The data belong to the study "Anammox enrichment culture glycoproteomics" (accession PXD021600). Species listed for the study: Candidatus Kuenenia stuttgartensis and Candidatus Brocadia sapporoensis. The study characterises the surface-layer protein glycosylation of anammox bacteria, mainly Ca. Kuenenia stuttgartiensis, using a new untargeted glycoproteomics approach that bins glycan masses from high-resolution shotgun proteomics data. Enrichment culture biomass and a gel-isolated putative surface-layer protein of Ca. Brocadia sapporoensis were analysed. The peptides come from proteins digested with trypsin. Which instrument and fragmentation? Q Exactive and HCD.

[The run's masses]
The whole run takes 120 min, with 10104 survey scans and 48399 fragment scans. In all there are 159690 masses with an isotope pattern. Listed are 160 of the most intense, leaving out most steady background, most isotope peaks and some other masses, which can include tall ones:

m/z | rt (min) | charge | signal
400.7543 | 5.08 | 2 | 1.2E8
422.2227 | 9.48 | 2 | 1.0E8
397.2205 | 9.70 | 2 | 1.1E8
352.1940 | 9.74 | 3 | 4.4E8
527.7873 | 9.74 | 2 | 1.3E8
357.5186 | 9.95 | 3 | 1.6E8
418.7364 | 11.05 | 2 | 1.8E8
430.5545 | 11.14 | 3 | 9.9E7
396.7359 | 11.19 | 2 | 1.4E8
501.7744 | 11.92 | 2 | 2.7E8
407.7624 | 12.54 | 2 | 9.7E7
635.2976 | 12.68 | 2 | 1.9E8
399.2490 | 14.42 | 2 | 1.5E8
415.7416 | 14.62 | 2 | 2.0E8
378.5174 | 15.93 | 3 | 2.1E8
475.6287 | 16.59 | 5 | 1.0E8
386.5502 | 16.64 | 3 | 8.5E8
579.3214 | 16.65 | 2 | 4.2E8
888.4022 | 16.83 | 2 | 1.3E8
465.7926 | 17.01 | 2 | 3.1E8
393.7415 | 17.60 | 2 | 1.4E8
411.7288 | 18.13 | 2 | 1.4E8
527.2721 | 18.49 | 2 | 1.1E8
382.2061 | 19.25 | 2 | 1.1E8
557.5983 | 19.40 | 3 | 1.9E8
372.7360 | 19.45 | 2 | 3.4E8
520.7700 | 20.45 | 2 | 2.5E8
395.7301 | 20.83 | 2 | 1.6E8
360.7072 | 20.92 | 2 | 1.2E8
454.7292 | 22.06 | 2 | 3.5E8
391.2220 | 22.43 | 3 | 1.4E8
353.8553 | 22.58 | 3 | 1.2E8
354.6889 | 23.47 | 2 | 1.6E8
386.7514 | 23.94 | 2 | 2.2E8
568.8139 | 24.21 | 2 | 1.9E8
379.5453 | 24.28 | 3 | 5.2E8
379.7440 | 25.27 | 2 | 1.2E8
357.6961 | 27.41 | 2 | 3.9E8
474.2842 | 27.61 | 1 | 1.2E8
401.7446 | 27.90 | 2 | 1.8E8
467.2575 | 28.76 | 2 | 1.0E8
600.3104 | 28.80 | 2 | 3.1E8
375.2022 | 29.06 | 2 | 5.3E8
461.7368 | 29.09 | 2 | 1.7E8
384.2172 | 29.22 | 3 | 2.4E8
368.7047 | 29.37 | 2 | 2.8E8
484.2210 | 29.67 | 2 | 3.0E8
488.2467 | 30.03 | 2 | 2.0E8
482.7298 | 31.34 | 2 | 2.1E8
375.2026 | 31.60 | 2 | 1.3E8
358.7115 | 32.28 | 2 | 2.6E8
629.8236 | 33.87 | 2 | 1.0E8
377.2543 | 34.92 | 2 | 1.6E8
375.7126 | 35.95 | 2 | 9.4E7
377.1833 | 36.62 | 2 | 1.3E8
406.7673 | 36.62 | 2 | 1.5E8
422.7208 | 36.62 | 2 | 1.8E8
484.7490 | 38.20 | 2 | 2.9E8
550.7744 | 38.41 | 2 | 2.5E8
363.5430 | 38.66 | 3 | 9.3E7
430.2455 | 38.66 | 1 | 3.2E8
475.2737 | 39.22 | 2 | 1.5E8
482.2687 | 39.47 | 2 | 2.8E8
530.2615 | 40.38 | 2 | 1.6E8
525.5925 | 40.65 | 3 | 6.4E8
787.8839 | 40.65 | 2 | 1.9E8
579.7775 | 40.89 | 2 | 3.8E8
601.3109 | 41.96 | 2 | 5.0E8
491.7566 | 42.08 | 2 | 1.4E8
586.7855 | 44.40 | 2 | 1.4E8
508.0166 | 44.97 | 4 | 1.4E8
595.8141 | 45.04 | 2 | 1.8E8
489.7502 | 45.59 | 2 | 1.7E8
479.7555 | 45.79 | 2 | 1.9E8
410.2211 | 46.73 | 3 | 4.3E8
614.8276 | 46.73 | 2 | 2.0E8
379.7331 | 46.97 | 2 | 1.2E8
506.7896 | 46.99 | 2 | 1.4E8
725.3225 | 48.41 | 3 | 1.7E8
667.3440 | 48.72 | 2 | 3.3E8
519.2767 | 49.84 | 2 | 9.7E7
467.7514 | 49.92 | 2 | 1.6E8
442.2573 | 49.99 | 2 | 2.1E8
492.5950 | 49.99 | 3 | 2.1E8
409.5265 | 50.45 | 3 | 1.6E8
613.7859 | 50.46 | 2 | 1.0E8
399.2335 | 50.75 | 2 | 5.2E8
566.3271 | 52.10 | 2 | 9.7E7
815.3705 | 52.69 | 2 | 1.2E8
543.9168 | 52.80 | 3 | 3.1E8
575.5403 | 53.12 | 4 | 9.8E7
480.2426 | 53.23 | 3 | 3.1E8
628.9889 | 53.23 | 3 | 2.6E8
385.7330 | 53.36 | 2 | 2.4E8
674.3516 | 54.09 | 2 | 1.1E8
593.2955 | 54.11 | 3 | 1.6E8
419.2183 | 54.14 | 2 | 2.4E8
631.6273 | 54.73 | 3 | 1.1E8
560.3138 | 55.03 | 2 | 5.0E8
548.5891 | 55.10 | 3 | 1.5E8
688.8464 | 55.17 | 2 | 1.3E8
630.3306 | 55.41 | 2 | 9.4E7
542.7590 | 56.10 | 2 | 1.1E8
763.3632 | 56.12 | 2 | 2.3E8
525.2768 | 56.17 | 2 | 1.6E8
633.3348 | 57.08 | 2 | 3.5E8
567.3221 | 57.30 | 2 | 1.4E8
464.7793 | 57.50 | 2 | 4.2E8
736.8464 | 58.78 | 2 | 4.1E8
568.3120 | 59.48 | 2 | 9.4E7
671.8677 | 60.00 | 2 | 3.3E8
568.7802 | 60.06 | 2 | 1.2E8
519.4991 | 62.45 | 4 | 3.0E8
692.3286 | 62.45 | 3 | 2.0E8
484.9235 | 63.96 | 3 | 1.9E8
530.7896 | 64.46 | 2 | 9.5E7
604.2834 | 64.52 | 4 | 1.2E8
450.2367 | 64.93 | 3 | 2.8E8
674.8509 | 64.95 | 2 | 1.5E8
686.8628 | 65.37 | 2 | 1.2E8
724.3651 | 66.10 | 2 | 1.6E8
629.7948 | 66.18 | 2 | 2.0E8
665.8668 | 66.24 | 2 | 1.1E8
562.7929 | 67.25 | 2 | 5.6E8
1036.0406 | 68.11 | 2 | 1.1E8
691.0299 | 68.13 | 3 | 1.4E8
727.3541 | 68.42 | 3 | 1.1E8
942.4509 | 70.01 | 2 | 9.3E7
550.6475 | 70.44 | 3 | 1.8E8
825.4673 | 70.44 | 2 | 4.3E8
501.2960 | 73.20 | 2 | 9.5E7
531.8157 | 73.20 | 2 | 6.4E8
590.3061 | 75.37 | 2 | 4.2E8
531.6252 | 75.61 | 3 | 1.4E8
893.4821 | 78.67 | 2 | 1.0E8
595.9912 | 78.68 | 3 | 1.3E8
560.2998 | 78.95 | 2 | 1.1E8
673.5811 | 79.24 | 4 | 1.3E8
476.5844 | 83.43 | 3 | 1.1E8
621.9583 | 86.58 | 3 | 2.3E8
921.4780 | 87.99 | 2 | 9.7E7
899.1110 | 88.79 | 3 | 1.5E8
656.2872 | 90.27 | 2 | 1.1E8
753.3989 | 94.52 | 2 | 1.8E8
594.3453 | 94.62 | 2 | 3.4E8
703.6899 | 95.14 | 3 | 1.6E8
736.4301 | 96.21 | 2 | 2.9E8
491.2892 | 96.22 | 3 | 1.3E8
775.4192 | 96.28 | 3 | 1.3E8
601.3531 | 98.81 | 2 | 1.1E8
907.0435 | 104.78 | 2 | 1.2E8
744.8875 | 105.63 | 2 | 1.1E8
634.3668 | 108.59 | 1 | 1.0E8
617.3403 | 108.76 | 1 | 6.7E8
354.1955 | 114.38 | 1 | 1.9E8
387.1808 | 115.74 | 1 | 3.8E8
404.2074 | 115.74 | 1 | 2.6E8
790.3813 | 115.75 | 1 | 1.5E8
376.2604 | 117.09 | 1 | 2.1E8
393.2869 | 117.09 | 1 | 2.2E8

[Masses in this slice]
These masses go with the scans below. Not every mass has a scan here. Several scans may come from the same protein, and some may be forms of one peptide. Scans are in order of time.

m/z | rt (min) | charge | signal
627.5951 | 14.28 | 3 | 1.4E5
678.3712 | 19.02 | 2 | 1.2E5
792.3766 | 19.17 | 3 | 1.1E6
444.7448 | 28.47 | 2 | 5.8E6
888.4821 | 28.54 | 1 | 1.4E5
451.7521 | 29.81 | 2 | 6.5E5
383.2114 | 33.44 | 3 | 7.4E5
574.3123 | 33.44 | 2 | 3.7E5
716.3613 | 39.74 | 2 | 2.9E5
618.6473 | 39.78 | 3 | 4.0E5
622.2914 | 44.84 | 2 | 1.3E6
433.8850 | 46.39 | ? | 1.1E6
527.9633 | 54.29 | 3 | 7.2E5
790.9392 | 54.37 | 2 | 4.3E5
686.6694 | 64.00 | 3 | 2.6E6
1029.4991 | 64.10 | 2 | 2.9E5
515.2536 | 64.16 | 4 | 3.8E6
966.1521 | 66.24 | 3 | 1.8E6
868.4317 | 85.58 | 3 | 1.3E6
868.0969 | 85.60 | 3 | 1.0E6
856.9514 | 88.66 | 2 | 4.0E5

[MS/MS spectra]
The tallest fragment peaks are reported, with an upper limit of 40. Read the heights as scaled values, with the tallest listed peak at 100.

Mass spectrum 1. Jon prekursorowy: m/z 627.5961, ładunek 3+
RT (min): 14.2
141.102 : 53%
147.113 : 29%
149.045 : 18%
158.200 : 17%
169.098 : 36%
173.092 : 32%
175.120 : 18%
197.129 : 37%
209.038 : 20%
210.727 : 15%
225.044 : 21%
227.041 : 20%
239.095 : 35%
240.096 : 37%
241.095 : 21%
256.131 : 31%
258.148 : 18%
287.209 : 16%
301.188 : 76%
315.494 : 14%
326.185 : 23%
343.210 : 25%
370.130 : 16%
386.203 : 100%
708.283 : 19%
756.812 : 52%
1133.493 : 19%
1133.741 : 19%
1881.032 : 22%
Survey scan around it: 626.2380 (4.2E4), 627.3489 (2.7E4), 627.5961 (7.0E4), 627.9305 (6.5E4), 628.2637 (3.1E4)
Annotation: none made
Candidate: unidentified

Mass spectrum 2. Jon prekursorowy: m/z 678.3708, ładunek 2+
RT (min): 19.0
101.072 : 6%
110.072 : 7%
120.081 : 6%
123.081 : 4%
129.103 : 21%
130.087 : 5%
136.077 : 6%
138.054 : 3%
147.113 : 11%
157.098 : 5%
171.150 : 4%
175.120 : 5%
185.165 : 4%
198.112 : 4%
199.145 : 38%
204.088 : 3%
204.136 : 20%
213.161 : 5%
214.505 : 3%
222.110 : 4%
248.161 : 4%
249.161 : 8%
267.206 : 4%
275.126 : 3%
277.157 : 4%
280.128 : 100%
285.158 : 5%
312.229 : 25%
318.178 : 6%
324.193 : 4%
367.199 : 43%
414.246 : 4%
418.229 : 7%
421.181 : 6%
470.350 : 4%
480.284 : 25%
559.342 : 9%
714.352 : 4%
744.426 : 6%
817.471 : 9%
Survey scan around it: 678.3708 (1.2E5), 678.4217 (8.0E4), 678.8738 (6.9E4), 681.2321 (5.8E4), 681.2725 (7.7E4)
Annotation: none made
Candidate: no peptide assigned

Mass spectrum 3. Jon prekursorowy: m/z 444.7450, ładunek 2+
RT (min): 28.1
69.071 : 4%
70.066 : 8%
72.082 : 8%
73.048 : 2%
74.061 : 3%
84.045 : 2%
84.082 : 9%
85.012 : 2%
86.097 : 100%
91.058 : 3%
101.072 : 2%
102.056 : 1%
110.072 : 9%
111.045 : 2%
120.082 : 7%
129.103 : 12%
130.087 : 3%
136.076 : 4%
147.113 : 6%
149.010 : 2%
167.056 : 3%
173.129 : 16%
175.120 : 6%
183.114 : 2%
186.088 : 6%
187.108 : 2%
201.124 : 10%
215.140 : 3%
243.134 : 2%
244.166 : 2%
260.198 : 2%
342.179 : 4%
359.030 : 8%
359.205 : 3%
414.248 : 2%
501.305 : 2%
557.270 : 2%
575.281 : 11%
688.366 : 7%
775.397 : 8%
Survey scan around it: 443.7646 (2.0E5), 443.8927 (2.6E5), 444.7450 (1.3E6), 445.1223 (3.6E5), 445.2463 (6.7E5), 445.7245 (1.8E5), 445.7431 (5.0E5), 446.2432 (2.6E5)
Annotation: 175.120 y1 +R, 359.205 y3 +PS, 575.281 y5 +ES, 688.366 y6 +I, 775.397 y7 +S, 201.124 b2 +IS, 342.179 y3-NH3, 557.270 y5-H2O, 183.114 b2-H2O, 173.129 a2, 215.140 int IE-CO, 243.134 int IE, 70.066 immonium P, 84.045 immonium E-H2O, 86.097 immonium L/I, 102.056 immonium E
Candidate: ISIESPSR
Conf.: firm, 98%
Protein: Uncharacterized protein (KsCSTR_47000, Q1PW34, Kuenenia stuttgartiensis)

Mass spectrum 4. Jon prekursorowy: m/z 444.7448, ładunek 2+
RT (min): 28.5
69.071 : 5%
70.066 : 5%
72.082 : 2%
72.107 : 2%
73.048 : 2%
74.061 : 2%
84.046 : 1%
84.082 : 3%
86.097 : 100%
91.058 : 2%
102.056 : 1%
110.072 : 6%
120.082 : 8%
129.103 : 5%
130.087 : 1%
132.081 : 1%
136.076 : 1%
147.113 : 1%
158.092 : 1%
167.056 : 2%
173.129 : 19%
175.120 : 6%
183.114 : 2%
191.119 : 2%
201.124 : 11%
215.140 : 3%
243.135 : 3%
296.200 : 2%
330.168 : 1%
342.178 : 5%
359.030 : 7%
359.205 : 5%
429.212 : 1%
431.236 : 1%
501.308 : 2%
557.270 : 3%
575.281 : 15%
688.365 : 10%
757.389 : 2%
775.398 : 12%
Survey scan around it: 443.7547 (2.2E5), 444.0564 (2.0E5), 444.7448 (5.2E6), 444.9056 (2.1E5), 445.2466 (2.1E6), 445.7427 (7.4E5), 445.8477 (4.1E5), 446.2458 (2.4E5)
Same precursor as scan 3 and at about the same time. The peaks in common include scan 3's b2, y1, y3, y5, y6 and y7.
Annotation: 175.120 y1 +R, 359.205 y3 +PS, 575.281 y5 +ES, 688.365 y6 +I, 775.398 y7 +S, 201.124 b2 +IS, 158.092 y1-NH3, 342.178 y3-NH3, 429.212 y4-NH3, 557.270 y5-H2O, 757.389 y7-H2O, 183.114 b2-H2O, 296.200 b3-H2O, 173.129 a2, 215.140 int IE-CO, 243.135 int IE, 330.168 int SIE, 70.066 immonium P, 84.046 immonium E-H2O, 86.097 immonium L/I, 102.056 immonium E
Candidate: ISIESPSR
Conf.: firm, 99%
Protein: Uncharacterized protein (KsCSTR_47000, Q1PW34, Kuenenia stuttgartiensis)

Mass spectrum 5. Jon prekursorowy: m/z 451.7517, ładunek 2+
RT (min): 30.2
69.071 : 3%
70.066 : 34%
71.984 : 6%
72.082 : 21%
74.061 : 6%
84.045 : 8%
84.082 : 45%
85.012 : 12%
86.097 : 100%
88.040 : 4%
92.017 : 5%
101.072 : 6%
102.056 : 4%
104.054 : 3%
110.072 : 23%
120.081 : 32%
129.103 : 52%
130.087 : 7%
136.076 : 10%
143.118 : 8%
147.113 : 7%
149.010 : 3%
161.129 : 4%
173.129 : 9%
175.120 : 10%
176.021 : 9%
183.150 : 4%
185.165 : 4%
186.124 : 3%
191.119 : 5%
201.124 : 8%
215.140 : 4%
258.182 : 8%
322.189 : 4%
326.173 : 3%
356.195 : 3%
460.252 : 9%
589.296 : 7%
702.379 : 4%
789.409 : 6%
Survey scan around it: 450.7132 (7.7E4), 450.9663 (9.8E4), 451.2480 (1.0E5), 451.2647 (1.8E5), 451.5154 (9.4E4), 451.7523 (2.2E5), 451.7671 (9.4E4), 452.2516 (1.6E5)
Annotation: 460.252 y4, 589.296 y5 +E, 702.379 y6 +I, 789.409 y7 +S, 201.124 b2 +IS, 356.195 y3-NH3, 173.129 a2, 70.066 immonium P, 84.045 immonium E-H2O, 86.097 immonium L/I, 102.056 immonium E
Candidate: ISIESPSR(me)
Conf.: speculative, 25%
Next best: ISIE(me)SPSR [speculative, 10%]; none of these [fair, 65%]
Protein: Uncharacterized protein (KsCSTR_47000, Q1PW34, Kuenenia stuttgartiensis), if the peptide is right

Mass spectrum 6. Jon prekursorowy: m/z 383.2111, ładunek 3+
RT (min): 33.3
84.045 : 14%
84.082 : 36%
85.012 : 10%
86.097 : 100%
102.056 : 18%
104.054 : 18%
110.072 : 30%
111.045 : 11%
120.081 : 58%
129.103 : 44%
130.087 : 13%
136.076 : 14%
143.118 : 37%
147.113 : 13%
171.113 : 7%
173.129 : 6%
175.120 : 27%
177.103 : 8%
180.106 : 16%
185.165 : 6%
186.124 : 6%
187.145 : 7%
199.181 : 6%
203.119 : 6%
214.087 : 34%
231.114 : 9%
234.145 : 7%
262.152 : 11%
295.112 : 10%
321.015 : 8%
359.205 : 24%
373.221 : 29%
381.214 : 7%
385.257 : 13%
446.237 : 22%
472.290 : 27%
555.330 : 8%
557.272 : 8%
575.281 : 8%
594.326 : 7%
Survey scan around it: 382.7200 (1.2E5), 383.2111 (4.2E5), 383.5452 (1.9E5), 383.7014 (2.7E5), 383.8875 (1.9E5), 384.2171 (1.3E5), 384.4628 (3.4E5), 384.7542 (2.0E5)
Relative to scan 3, this peptide measures about 259.14 Da heavier. Shared peaks include scan 3's y1, y3 and y5.
Annotation: 175.120 y1 +R, 262.152 y2 +S, 359.205 y3 +P, 180.106 y3^2, 446.237 y4 +S, 575.281 y5 +E, 557.272 y5-H2O, 555.330 b5-H2O, 84.045 immonium E-H2O, 84.082 immonium K-NH3, 86.097 immonium L/I, 102.056 immonium E, 104.054 immonium M
Candidate: MKISIESPSR
Conf.: firm, 99%
Protein: Uncharacterized protein (KsCSTR_47000, Q1PW34, Kuenenia stuttgartiensis)

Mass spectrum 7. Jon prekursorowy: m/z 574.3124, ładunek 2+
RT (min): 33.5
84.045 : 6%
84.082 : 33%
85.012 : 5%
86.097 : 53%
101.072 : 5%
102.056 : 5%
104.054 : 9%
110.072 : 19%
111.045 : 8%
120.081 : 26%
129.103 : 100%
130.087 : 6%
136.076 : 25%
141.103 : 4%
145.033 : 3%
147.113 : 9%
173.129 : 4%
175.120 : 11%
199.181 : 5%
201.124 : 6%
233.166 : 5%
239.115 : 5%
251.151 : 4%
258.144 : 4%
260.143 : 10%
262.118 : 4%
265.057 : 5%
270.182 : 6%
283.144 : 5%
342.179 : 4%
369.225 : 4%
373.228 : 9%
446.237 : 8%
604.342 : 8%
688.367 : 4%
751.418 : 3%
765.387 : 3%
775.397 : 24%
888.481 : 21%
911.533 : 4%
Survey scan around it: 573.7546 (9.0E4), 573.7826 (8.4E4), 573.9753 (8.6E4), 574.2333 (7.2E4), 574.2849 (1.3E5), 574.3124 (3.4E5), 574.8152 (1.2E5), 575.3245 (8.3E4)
Relative to scan 3, the neutral mass is about 259.13 Da heavier. Shared peaks include that scan's y1, y6 and y7.
Annotation: 175.120 y1 +R, 446.237 y4 +SPS, 688.367 y6 +IE, 775.397 y7 +S, 888.481 y8 +I, 260.143 b2 +MK, 373.228 b3 +I, 342.179 y3-NH3, 84.045 immonium E-H2O, 84.082 immonium K-NH3, 86.097 immonium L/I, 102.056 immonium E, 104.054 immonium M
Candidate: MKISIESPSR
Conf.: firm, 99%
Protein: Uncharacterized protein (KsCSTR_47000, Q1PW34, Kuenenia stuttgartiensis)

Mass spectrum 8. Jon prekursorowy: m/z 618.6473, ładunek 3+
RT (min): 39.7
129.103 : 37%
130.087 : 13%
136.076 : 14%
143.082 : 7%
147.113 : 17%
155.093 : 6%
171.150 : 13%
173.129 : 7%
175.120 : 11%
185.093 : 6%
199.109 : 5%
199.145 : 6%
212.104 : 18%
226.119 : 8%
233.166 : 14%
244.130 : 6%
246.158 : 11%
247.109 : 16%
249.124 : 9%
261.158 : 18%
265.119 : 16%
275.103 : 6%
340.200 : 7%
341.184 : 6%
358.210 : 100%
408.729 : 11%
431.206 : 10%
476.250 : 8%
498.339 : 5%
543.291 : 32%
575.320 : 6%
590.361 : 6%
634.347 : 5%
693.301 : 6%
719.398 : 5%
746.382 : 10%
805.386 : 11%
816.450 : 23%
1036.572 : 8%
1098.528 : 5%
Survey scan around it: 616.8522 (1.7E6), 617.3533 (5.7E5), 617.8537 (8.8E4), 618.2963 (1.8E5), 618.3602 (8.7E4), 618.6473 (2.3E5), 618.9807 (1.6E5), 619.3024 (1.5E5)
Annotation: 147.113 y1 +K, 261.158 y2 +N, 476.250 y5 +SGA, 575.320 y6 +V, 143.082 b2 +AA, 244.130 b3 +T, 129.103 y1-H2O, 130.087 y1-NH3, 746.382 y14-H2O^2, 226.119 b3-H2O
Candidate: AATTTSMHLDHLVSGANK
Conf.: good, 90%
Protein: Putative zinc-containing dehydrogenase (KsCSTR_38830, Q1PUQ4, Kuenenia stuttgartiensis)

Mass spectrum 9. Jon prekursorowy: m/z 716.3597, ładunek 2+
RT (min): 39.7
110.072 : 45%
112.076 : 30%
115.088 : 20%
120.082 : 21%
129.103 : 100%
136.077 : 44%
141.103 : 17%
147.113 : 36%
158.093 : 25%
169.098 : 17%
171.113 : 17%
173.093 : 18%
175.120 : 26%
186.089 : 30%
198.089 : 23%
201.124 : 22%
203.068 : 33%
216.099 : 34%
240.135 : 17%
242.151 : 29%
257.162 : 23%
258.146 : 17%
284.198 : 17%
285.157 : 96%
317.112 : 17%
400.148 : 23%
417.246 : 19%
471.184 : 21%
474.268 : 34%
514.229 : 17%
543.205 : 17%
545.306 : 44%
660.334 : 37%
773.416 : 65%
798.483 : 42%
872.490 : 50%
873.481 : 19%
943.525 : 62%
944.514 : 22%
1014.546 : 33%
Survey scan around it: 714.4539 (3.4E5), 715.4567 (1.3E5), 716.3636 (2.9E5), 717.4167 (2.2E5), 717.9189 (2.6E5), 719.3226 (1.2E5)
Annotation: 147.113 y1 +K, 417.246 y4 +GNV, 474.268 y5 +G, 545.306 y6 +A, 660.334 y7 +D, 773.416 y8 +I, 872.490 y9 +V, 943.525 y10 +A, 1014.546 y11 +A, 203.068 b2 +SD, 317.112 b3 +N, 129.103 y1-H2O, 400.148 b4-H2O, 471.184 b5-H2O, 543.205 b6-NH3, 186.089 int AGG, 242.151 int AAV, 284.198 int AVI
Candidate: SDNTAAVIDAGGNVK
Conf.: firm, 99%
Protein: Hydroxyacylglutathione hydrolase (Glyoxalase II) (hagH, Q1PVC6, Kuenenia stuttgartiensis)

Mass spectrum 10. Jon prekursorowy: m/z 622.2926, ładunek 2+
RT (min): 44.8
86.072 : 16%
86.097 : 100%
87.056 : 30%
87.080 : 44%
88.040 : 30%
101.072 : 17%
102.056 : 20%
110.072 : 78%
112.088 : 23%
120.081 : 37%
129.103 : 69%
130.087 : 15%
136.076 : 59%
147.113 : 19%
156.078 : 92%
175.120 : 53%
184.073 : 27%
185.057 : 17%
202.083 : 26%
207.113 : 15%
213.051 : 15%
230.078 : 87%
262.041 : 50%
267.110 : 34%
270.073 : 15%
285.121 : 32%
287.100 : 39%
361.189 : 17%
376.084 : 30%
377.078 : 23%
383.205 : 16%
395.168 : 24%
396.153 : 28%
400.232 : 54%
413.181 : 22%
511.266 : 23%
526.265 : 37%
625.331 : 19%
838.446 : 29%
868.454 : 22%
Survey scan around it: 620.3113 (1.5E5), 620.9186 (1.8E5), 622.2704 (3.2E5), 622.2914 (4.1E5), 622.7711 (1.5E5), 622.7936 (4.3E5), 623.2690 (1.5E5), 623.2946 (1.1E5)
Annotation: 156.078 y1 +H, 285.121 y2 +E, 413.181 y3 +Q, 526.265 y4 +I, 625.331 y5 +V, 230.078 b2 +ND, 287.100 b3 +G, 267.110 y2-H2O, 395.168 y3-H2O, 396.153 y3-NH3, 213.051 b2-NH3, 270.073 b3-NH3, 87.056 a1, 202.083 a2, 361.189 int NFV, 86.097 immonium L/I, 88.040 immonium D, 101.072 immonium Q, 102.056 immonium E, 110.072 immonium H, 120.081 immonium F
Candidate: NDGANFVIQEH
Conf.: firm, 99%
Protein: Uncharacterized protein (KsCSTR_47000, Q1PW34, Kuenenia stuttgartiensis)

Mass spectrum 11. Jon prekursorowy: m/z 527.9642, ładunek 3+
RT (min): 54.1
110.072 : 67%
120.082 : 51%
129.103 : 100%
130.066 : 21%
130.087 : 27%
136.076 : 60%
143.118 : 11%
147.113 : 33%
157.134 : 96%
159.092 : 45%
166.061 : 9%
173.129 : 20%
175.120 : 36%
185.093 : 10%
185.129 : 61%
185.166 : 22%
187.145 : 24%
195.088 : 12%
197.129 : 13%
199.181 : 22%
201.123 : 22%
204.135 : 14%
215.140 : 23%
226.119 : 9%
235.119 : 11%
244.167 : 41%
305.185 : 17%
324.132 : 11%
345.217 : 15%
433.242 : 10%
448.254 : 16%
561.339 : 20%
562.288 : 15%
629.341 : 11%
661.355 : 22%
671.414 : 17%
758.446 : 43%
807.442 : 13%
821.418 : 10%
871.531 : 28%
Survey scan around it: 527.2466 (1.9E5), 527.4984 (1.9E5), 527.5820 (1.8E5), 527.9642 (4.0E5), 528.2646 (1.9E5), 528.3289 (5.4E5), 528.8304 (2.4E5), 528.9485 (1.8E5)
Annotation: 147.113 y1 +K, 204.135 y2 +G, 305.185 y3 +T, 433.242 y4 +Q, 562.288 y5 +E, 661.355 y6 +V, 807.442 b8, 129.103 y1-H2O, 130.087 y1-NH3, 199.181 a2, 324.132 int GHE, 110.072 immonium H
Candidate: IIGHELSGIVEQTGK at M+1
Conf.: firm, 99%
Protein: Putative zinc-containing dehydrogenase (KsCSTR_38830, Q1PUQ4, Kuenenia stuttgartiensis)

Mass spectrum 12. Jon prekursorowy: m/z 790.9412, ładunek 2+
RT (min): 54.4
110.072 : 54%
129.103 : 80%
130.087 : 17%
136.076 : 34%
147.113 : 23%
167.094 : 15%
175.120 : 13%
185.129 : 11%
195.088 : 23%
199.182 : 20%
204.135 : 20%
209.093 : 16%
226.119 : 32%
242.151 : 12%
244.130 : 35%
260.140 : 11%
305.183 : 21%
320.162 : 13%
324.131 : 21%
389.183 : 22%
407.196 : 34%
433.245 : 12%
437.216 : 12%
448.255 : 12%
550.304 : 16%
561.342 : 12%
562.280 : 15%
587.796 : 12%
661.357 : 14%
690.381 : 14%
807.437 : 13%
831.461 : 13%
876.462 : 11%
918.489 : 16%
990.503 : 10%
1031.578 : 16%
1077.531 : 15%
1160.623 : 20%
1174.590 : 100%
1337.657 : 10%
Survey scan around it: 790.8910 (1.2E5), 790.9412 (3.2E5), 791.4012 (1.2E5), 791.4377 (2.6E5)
Annotation: 147.113 y1 +K, 204.135 y2 +G, 305.183 y3 +T, 433.245 y4 +Q, 562.280 y5 +E, 661.357 y6 +V, 831.461 y8 +GI, 918.489 y9 +S, 1031.578 y10 +L, 1160.623 y11 +E, 550.304 b5, 807.437 b8 +LSG, 129.103 y1-H2O, 130.087 y1-NH3, 1337.657 y13-NH3, 199.182 a2, 324.131 int GHE, 437.216 int IGHE, 110.072 immonium H
Candidate: IIGHELSGIVEQTGK
Conf.: firm, 99%
Protein: Putative zinc-containing dehydrogenase (KsCSTR_38830, Q1PUQ4, Kuenenia stuttgartiensis)

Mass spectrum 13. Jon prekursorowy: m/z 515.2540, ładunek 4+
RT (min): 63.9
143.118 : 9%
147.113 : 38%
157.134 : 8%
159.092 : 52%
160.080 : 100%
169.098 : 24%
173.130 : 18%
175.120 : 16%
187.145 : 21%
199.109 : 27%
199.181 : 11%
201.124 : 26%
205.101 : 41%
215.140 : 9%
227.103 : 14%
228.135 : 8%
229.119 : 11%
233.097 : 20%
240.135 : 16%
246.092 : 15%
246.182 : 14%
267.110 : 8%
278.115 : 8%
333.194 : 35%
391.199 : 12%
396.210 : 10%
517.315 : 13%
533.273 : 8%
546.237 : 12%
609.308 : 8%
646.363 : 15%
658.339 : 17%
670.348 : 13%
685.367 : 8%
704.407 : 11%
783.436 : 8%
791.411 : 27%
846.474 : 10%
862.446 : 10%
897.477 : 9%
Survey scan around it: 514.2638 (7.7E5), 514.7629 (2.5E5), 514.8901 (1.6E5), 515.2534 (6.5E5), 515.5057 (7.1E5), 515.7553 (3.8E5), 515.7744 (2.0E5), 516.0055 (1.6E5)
Annotation: 147.113 y1 +K, 333.194 y2 +W, 517.315 y4 +AL, 646.363 y5 +E, 846.474 y7 +SL, 685.367 y11^2, 609.308 y15^3, 233.097 b2 +MT, 791.411 y13-H2O^2, 205.101 a2, 159.092 immonium W
Candidate: MTPETEHEKESLEALWK
Conf.: good, 90%
Protein: Uncharacterized protein (KsCSTR_47000, Q1PW34, Kuenenia stuttgartiensis)

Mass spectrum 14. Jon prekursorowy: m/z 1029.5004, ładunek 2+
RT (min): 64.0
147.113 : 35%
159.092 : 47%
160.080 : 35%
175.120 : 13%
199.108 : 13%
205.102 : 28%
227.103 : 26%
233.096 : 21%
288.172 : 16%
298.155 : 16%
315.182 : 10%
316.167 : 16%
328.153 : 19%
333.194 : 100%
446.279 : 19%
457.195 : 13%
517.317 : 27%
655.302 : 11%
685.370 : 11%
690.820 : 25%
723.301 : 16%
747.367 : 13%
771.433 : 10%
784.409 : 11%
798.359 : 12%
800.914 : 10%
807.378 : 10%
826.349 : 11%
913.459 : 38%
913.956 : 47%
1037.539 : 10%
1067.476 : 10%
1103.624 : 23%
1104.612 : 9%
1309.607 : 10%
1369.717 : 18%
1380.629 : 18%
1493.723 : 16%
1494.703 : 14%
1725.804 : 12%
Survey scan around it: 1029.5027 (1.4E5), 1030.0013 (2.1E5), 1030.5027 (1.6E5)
Same neutral mass as scan 13, at another charge and at about the same time. Shared peaks include that scan's b2, y1, y2, y4 and y11^2.
Annotation: 147.113 y1 +K, 333.194 y2 +W, 446.279 y3 +L, 517.317 y4 +A, 1103.624 y9, 1369.717 y11 +HE, 685.370 y11^2, 913.459 y15^2, 233.096 b2 +MT, 826.349 b7, 1725.804 b15, 315.182 y2-H2O, 316.167 y2-NH3, 798.359 b14-NH3^2, 205.102 a2, 199.108 int TP, 227.103 int PE, 328.153 int TPE, 457.195 int PETE, 723.301 int PETEHE, 159.092 immonium W, 913.956 y15^2 iso1
Candidate: MTPETEHEKESLEALWK
Conf.: firm, 99%
Protein: Uncharacterized protein (KsCSTR_47000, Q1PW34, Kuenenia stuttgartiensis)

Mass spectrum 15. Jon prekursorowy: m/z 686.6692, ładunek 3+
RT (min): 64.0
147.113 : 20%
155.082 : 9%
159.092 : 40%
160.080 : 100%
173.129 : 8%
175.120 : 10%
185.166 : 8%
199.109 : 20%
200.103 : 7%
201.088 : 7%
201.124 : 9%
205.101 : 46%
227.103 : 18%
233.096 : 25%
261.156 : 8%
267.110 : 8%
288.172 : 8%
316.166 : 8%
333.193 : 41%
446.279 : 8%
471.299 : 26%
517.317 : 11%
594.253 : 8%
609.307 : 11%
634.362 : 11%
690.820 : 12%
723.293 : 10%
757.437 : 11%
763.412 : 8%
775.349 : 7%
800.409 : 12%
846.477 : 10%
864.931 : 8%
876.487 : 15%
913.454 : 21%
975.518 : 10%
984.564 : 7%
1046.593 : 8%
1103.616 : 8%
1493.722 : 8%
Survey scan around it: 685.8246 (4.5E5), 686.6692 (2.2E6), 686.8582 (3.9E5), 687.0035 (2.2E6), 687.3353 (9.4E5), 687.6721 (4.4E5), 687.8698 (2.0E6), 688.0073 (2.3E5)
The same neutral mass as scan 14, in a different charge state and at about the same time. Recurring here: scan 14's b2, y1, y2, y3, y4, y9 and y15^2.
Annotation: 147.113 y1 +K, 333.193 y2 +W, 446.279 y3 +L, 517.317 y4 +A, 846.477 y7 +SLE, 975.518 y8 +E, 1103.616 y9 +K, 800.409 y13^2, 864.931 y14^2 +E, 913.454 y15^2 +P, 609.307 y15^3, 233.096 b2 +MT, 316.166 y2-NH3, 205.101 a2, 173.129 int SL-CO, 199.109 int TP, 201.088 int EA, 201.124 int SL, 227.103 int PE, 267.110 int EH, 594.253 int PETEH, 723.293 int PETEHE, 159.092 immonium W
Candidate: MTPETEHEKESLEALWK
Conf.: firm, 99%
Protein: Uncharacterized protein (KsCSTR_47000, Q1PW34, Kuenenia stuttgartiensis)

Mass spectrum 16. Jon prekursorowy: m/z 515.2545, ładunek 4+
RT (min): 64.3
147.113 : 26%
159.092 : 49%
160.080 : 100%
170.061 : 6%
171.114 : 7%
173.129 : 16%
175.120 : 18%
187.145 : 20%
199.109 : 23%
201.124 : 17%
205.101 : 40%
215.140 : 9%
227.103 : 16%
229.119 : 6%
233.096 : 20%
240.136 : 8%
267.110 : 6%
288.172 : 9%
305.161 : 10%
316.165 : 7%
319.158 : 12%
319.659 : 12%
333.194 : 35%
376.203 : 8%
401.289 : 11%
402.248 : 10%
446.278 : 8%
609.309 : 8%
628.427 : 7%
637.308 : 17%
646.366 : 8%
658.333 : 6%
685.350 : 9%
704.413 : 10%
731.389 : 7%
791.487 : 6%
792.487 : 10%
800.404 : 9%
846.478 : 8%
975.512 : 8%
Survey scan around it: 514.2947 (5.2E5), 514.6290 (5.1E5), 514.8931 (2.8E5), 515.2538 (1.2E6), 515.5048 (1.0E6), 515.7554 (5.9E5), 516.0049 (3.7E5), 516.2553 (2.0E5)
Same precursor as scan 13 and at about the same time. Shared peaks include scan 13's b2, y1, y2, y5, y7, y11^2 and y15^3.
Annotation: 147.113 y1 +K, 333.194 y2 +W, 446.278 y3 +L, 646.366 y5 +EA, 846.478 y7 +SL, 975.512 y8 +E, 685.350 y11^2 +HEK, 800.404 y13^2 +TE, 609.309 y15^3 +PE, 233.096 b2 +MT, 316.165 y2-NH3, 205.101 a2, 159.092 immonium W
Candidate: MTPETEHEKESLEALWK
Conf.: firm, 99%
Protein: Uncharacterized protein (KsCSTR_47000, Q1PW34, Kuenenia stuttgartiensis)

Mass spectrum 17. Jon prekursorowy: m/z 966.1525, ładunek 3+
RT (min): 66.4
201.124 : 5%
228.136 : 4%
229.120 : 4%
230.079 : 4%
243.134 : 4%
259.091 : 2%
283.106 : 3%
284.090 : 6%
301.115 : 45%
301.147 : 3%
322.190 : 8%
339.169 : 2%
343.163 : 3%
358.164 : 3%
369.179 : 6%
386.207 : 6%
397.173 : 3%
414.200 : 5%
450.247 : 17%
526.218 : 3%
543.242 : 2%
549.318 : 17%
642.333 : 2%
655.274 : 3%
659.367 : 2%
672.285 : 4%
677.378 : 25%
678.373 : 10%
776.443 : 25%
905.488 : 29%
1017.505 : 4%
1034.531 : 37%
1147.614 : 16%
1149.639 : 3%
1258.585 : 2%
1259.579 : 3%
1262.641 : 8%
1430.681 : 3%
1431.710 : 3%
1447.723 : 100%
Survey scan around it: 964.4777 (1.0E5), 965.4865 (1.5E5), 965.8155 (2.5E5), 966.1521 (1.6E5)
Annotation: none made
Candidate: unknown

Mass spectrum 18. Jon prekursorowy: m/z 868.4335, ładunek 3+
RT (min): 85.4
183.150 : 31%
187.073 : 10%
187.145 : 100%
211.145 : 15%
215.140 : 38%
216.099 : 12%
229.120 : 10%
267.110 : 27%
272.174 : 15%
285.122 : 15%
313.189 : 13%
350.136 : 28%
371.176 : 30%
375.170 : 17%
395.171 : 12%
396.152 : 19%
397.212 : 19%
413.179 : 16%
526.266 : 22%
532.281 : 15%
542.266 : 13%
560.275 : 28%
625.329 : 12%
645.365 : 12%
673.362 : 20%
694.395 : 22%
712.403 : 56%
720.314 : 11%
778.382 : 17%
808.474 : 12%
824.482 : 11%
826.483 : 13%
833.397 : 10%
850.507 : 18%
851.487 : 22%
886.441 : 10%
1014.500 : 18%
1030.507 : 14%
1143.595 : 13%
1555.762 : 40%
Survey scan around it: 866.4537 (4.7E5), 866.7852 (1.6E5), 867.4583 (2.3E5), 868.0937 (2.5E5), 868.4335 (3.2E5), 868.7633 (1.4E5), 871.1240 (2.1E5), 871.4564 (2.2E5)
Annotation: 285.122 y2 +EH, 413.179 y3 +Q, 526.266 y4 +I, 625.329 y5 +V, 886.441 y7 +NF, 1014.500 y9 +GA, 1555.762 y14, 778.382 y14^2, 215.140 b2 +TL, 375.170 b3 +C(cam), 267.110 y2-H2O, 395.171 y3-H2O, 396.152 y3-NH3, 1030.507 b19-NH3^2, 187.145 a2, 183.150 int PI-CO, 187.073 int GE, 211.145 int PI, 313.189 int PSK, 350.136 int GEY, 371.176 int LC(cam)P, 397.212 int PIGE, 560.275 int PIGEY, 673.362 int PIGEYI
Candidate: TLC(cam)PIGEYIPSKNDGANFVIQEH at M+1
Conf.: good, 90%
Protein: Uncharacterized protein (KsCSTR_47000, Q1PW34, Kuenenia stuttgartiensis)

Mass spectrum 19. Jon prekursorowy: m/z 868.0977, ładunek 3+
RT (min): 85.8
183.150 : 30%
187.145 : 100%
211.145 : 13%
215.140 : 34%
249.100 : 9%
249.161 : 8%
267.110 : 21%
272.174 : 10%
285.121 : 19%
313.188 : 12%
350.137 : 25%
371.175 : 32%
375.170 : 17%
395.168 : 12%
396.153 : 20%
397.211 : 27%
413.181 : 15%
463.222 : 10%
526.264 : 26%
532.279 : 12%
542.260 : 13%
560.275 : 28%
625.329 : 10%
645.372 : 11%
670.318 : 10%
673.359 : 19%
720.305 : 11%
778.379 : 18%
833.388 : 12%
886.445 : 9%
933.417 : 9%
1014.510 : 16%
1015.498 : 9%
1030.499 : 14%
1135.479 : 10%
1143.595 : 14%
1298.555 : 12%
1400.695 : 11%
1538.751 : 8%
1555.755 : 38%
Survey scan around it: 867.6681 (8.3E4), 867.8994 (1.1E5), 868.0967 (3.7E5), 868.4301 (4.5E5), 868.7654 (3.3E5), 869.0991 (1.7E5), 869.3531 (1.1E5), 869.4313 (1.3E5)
Against scan 10, this peptide measures about 1358.70 Da heavier. Shared peaks include that scan's y2, y3, y4 and y5.
Annotation: 285.121 y2 +EH, 413.181 y3 +Q, 526.264 y4 +I, 625.329 y5 +V, 886.445 y7 +NF, 1014.510 y9 +GA, 1555.755 y14, 778.379 y14^2, 215.140 b2 +TL, 375.170 b3 +C(cam), 267.110 y2-H2O, 395.168 y3-H2O, 396.153 y3-NH3, 1538.751 y14-NH3, 1030.499 b19-NH3^2, 187.145 a2, 183.150 int PI-CO, 211.145 int PI, 313.188 int PSK, 350.137 int GEY, 371.175 int LC(cam)P, 397.211 int PIGE, 463.222 int IGEY, 542.260 int PSKND, 560.275 int PIGEY, 673.359 int PIGEYI
Candidate: TLC(cam)PIGEYIPSKNDGANFVIQEH
Conf.: good, 90%
Protein: Uncharacterized protein (KsCSTR_47000, Q1PW34, Kuenenia stuttgartiensis)

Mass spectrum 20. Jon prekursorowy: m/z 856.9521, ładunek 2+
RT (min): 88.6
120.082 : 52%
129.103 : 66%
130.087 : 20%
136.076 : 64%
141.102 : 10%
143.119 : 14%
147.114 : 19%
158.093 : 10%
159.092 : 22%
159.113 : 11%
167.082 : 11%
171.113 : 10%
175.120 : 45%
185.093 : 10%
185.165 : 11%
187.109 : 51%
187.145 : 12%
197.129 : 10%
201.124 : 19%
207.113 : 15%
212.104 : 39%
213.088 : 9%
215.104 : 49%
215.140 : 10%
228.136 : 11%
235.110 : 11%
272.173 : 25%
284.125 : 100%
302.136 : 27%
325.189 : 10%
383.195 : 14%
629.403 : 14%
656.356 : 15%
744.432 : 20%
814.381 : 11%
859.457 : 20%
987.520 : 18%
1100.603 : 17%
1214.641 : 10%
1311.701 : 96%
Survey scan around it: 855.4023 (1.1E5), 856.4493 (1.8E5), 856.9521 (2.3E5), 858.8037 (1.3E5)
Annotation: 175.120 y1 +R, 629.403 y5, 744.432 y6 +D, 859.457 y7 +D, 987.520 y8 +Q, 1100.603 y9 +L, 1214.641 y10 +N, 1311.701 y11 +P, 656.356 y11^2, 215.104 b2 +DV, 302.136 b3 +S, 158.093 y1-NH3, 284.125 b3-H2O, 383.195 b4-H2O, 187.109 a2, 197.129 int VP, 212.104 int PN, 228.136 int NL, 325.189 int PNL
Candidate: DVSVPNLQDDEILVR at M+1
Conf.: firm, 99%
Protein: Putative zinc-containing dehydrogenase (KsCSTR_38830, Q1PUQ4, Kuenenia stuttgartiensis)

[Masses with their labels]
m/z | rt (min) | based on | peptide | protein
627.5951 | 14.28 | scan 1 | not assigned | -
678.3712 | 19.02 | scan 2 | not assigned | -
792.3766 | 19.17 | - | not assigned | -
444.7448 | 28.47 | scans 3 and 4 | ISIESPSR | Uncharacterized protein (Q1PW34)
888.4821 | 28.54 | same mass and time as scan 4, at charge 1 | ISIESPSR | Uncharacterized protein (Q1PW34)
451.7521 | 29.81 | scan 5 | ISIESPSR(me) (only a guess) | Uncharacterized protein (Q1PW34), if the peptide is right
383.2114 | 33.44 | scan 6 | MKISIESPSR | Uncharacterized protein (Q1PW34)
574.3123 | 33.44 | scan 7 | MKISIESPSR | Uncharacterized protein (Q1PW34)
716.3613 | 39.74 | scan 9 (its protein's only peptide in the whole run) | SDNTAAVIDAGGNVK | hagH (rests on one peptide)
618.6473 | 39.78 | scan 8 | AATTTSMHLDHLVSGANK | Putative zinc-containing dehydrogenase (Q1PUQ4)
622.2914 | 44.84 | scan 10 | NDGANFVIQEH | Uncharacterized protein (Q1PW34)
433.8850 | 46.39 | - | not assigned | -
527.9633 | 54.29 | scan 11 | IIGHELSGIVEQTGK at M+1 | Putative zinc-containing dehydrogenase (Q1PUQ4)
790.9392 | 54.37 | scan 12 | IIGHELSGIVEQTGK | Putative zinc-containing dehydrogenase (Q1PUQ4)
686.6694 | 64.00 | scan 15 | MTPETEHEKESLEALWK | Uncharacterized protein (Q1PW34)
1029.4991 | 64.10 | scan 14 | MTPETEHEKESLEALWK | Uncharacterized protein (Q1PW34)
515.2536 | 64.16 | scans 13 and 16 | MTPETEHEKESLEALWK | Uncharacterized protein (Q1PW34)
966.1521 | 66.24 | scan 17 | not assigned | -
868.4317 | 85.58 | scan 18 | TLC(cam)PIGEYIPSKNDGANFVIQEH at M+1 | Uncharacterized protein (Q1PW34)
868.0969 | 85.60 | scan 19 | TLC(cam)PIGEYIPSKNDGANFVIQEH | Uncharacterized protein (Q1PW34)
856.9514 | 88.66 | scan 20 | DVSVPNLQDDEILVR at M+1 | Putative zinc-containing dehydrogenase (Q1PUQ4)

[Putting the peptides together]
- Scans 3, 4, 6, 7, 10, 13, 14, 15, 16, 18 and 19: 5 peptides of Uncharacterized protein (KsCSTR_47000, Q1PW34, Kuenenia stuttgartiensis). These scans cover residues 1-10, 13-29 and 40-62 of its 62 residues. Scan 5 may belong here too.
- Scans 8, 11, 12 and 20: 3 peptides of Putative zinc-containing dehydrogenase (KsCSTR_38830, Q1PUQ4, Kuenenia stuttgartiensis). These scans cover residues 44-58, 91-105 and 310-327 of its 386 residues.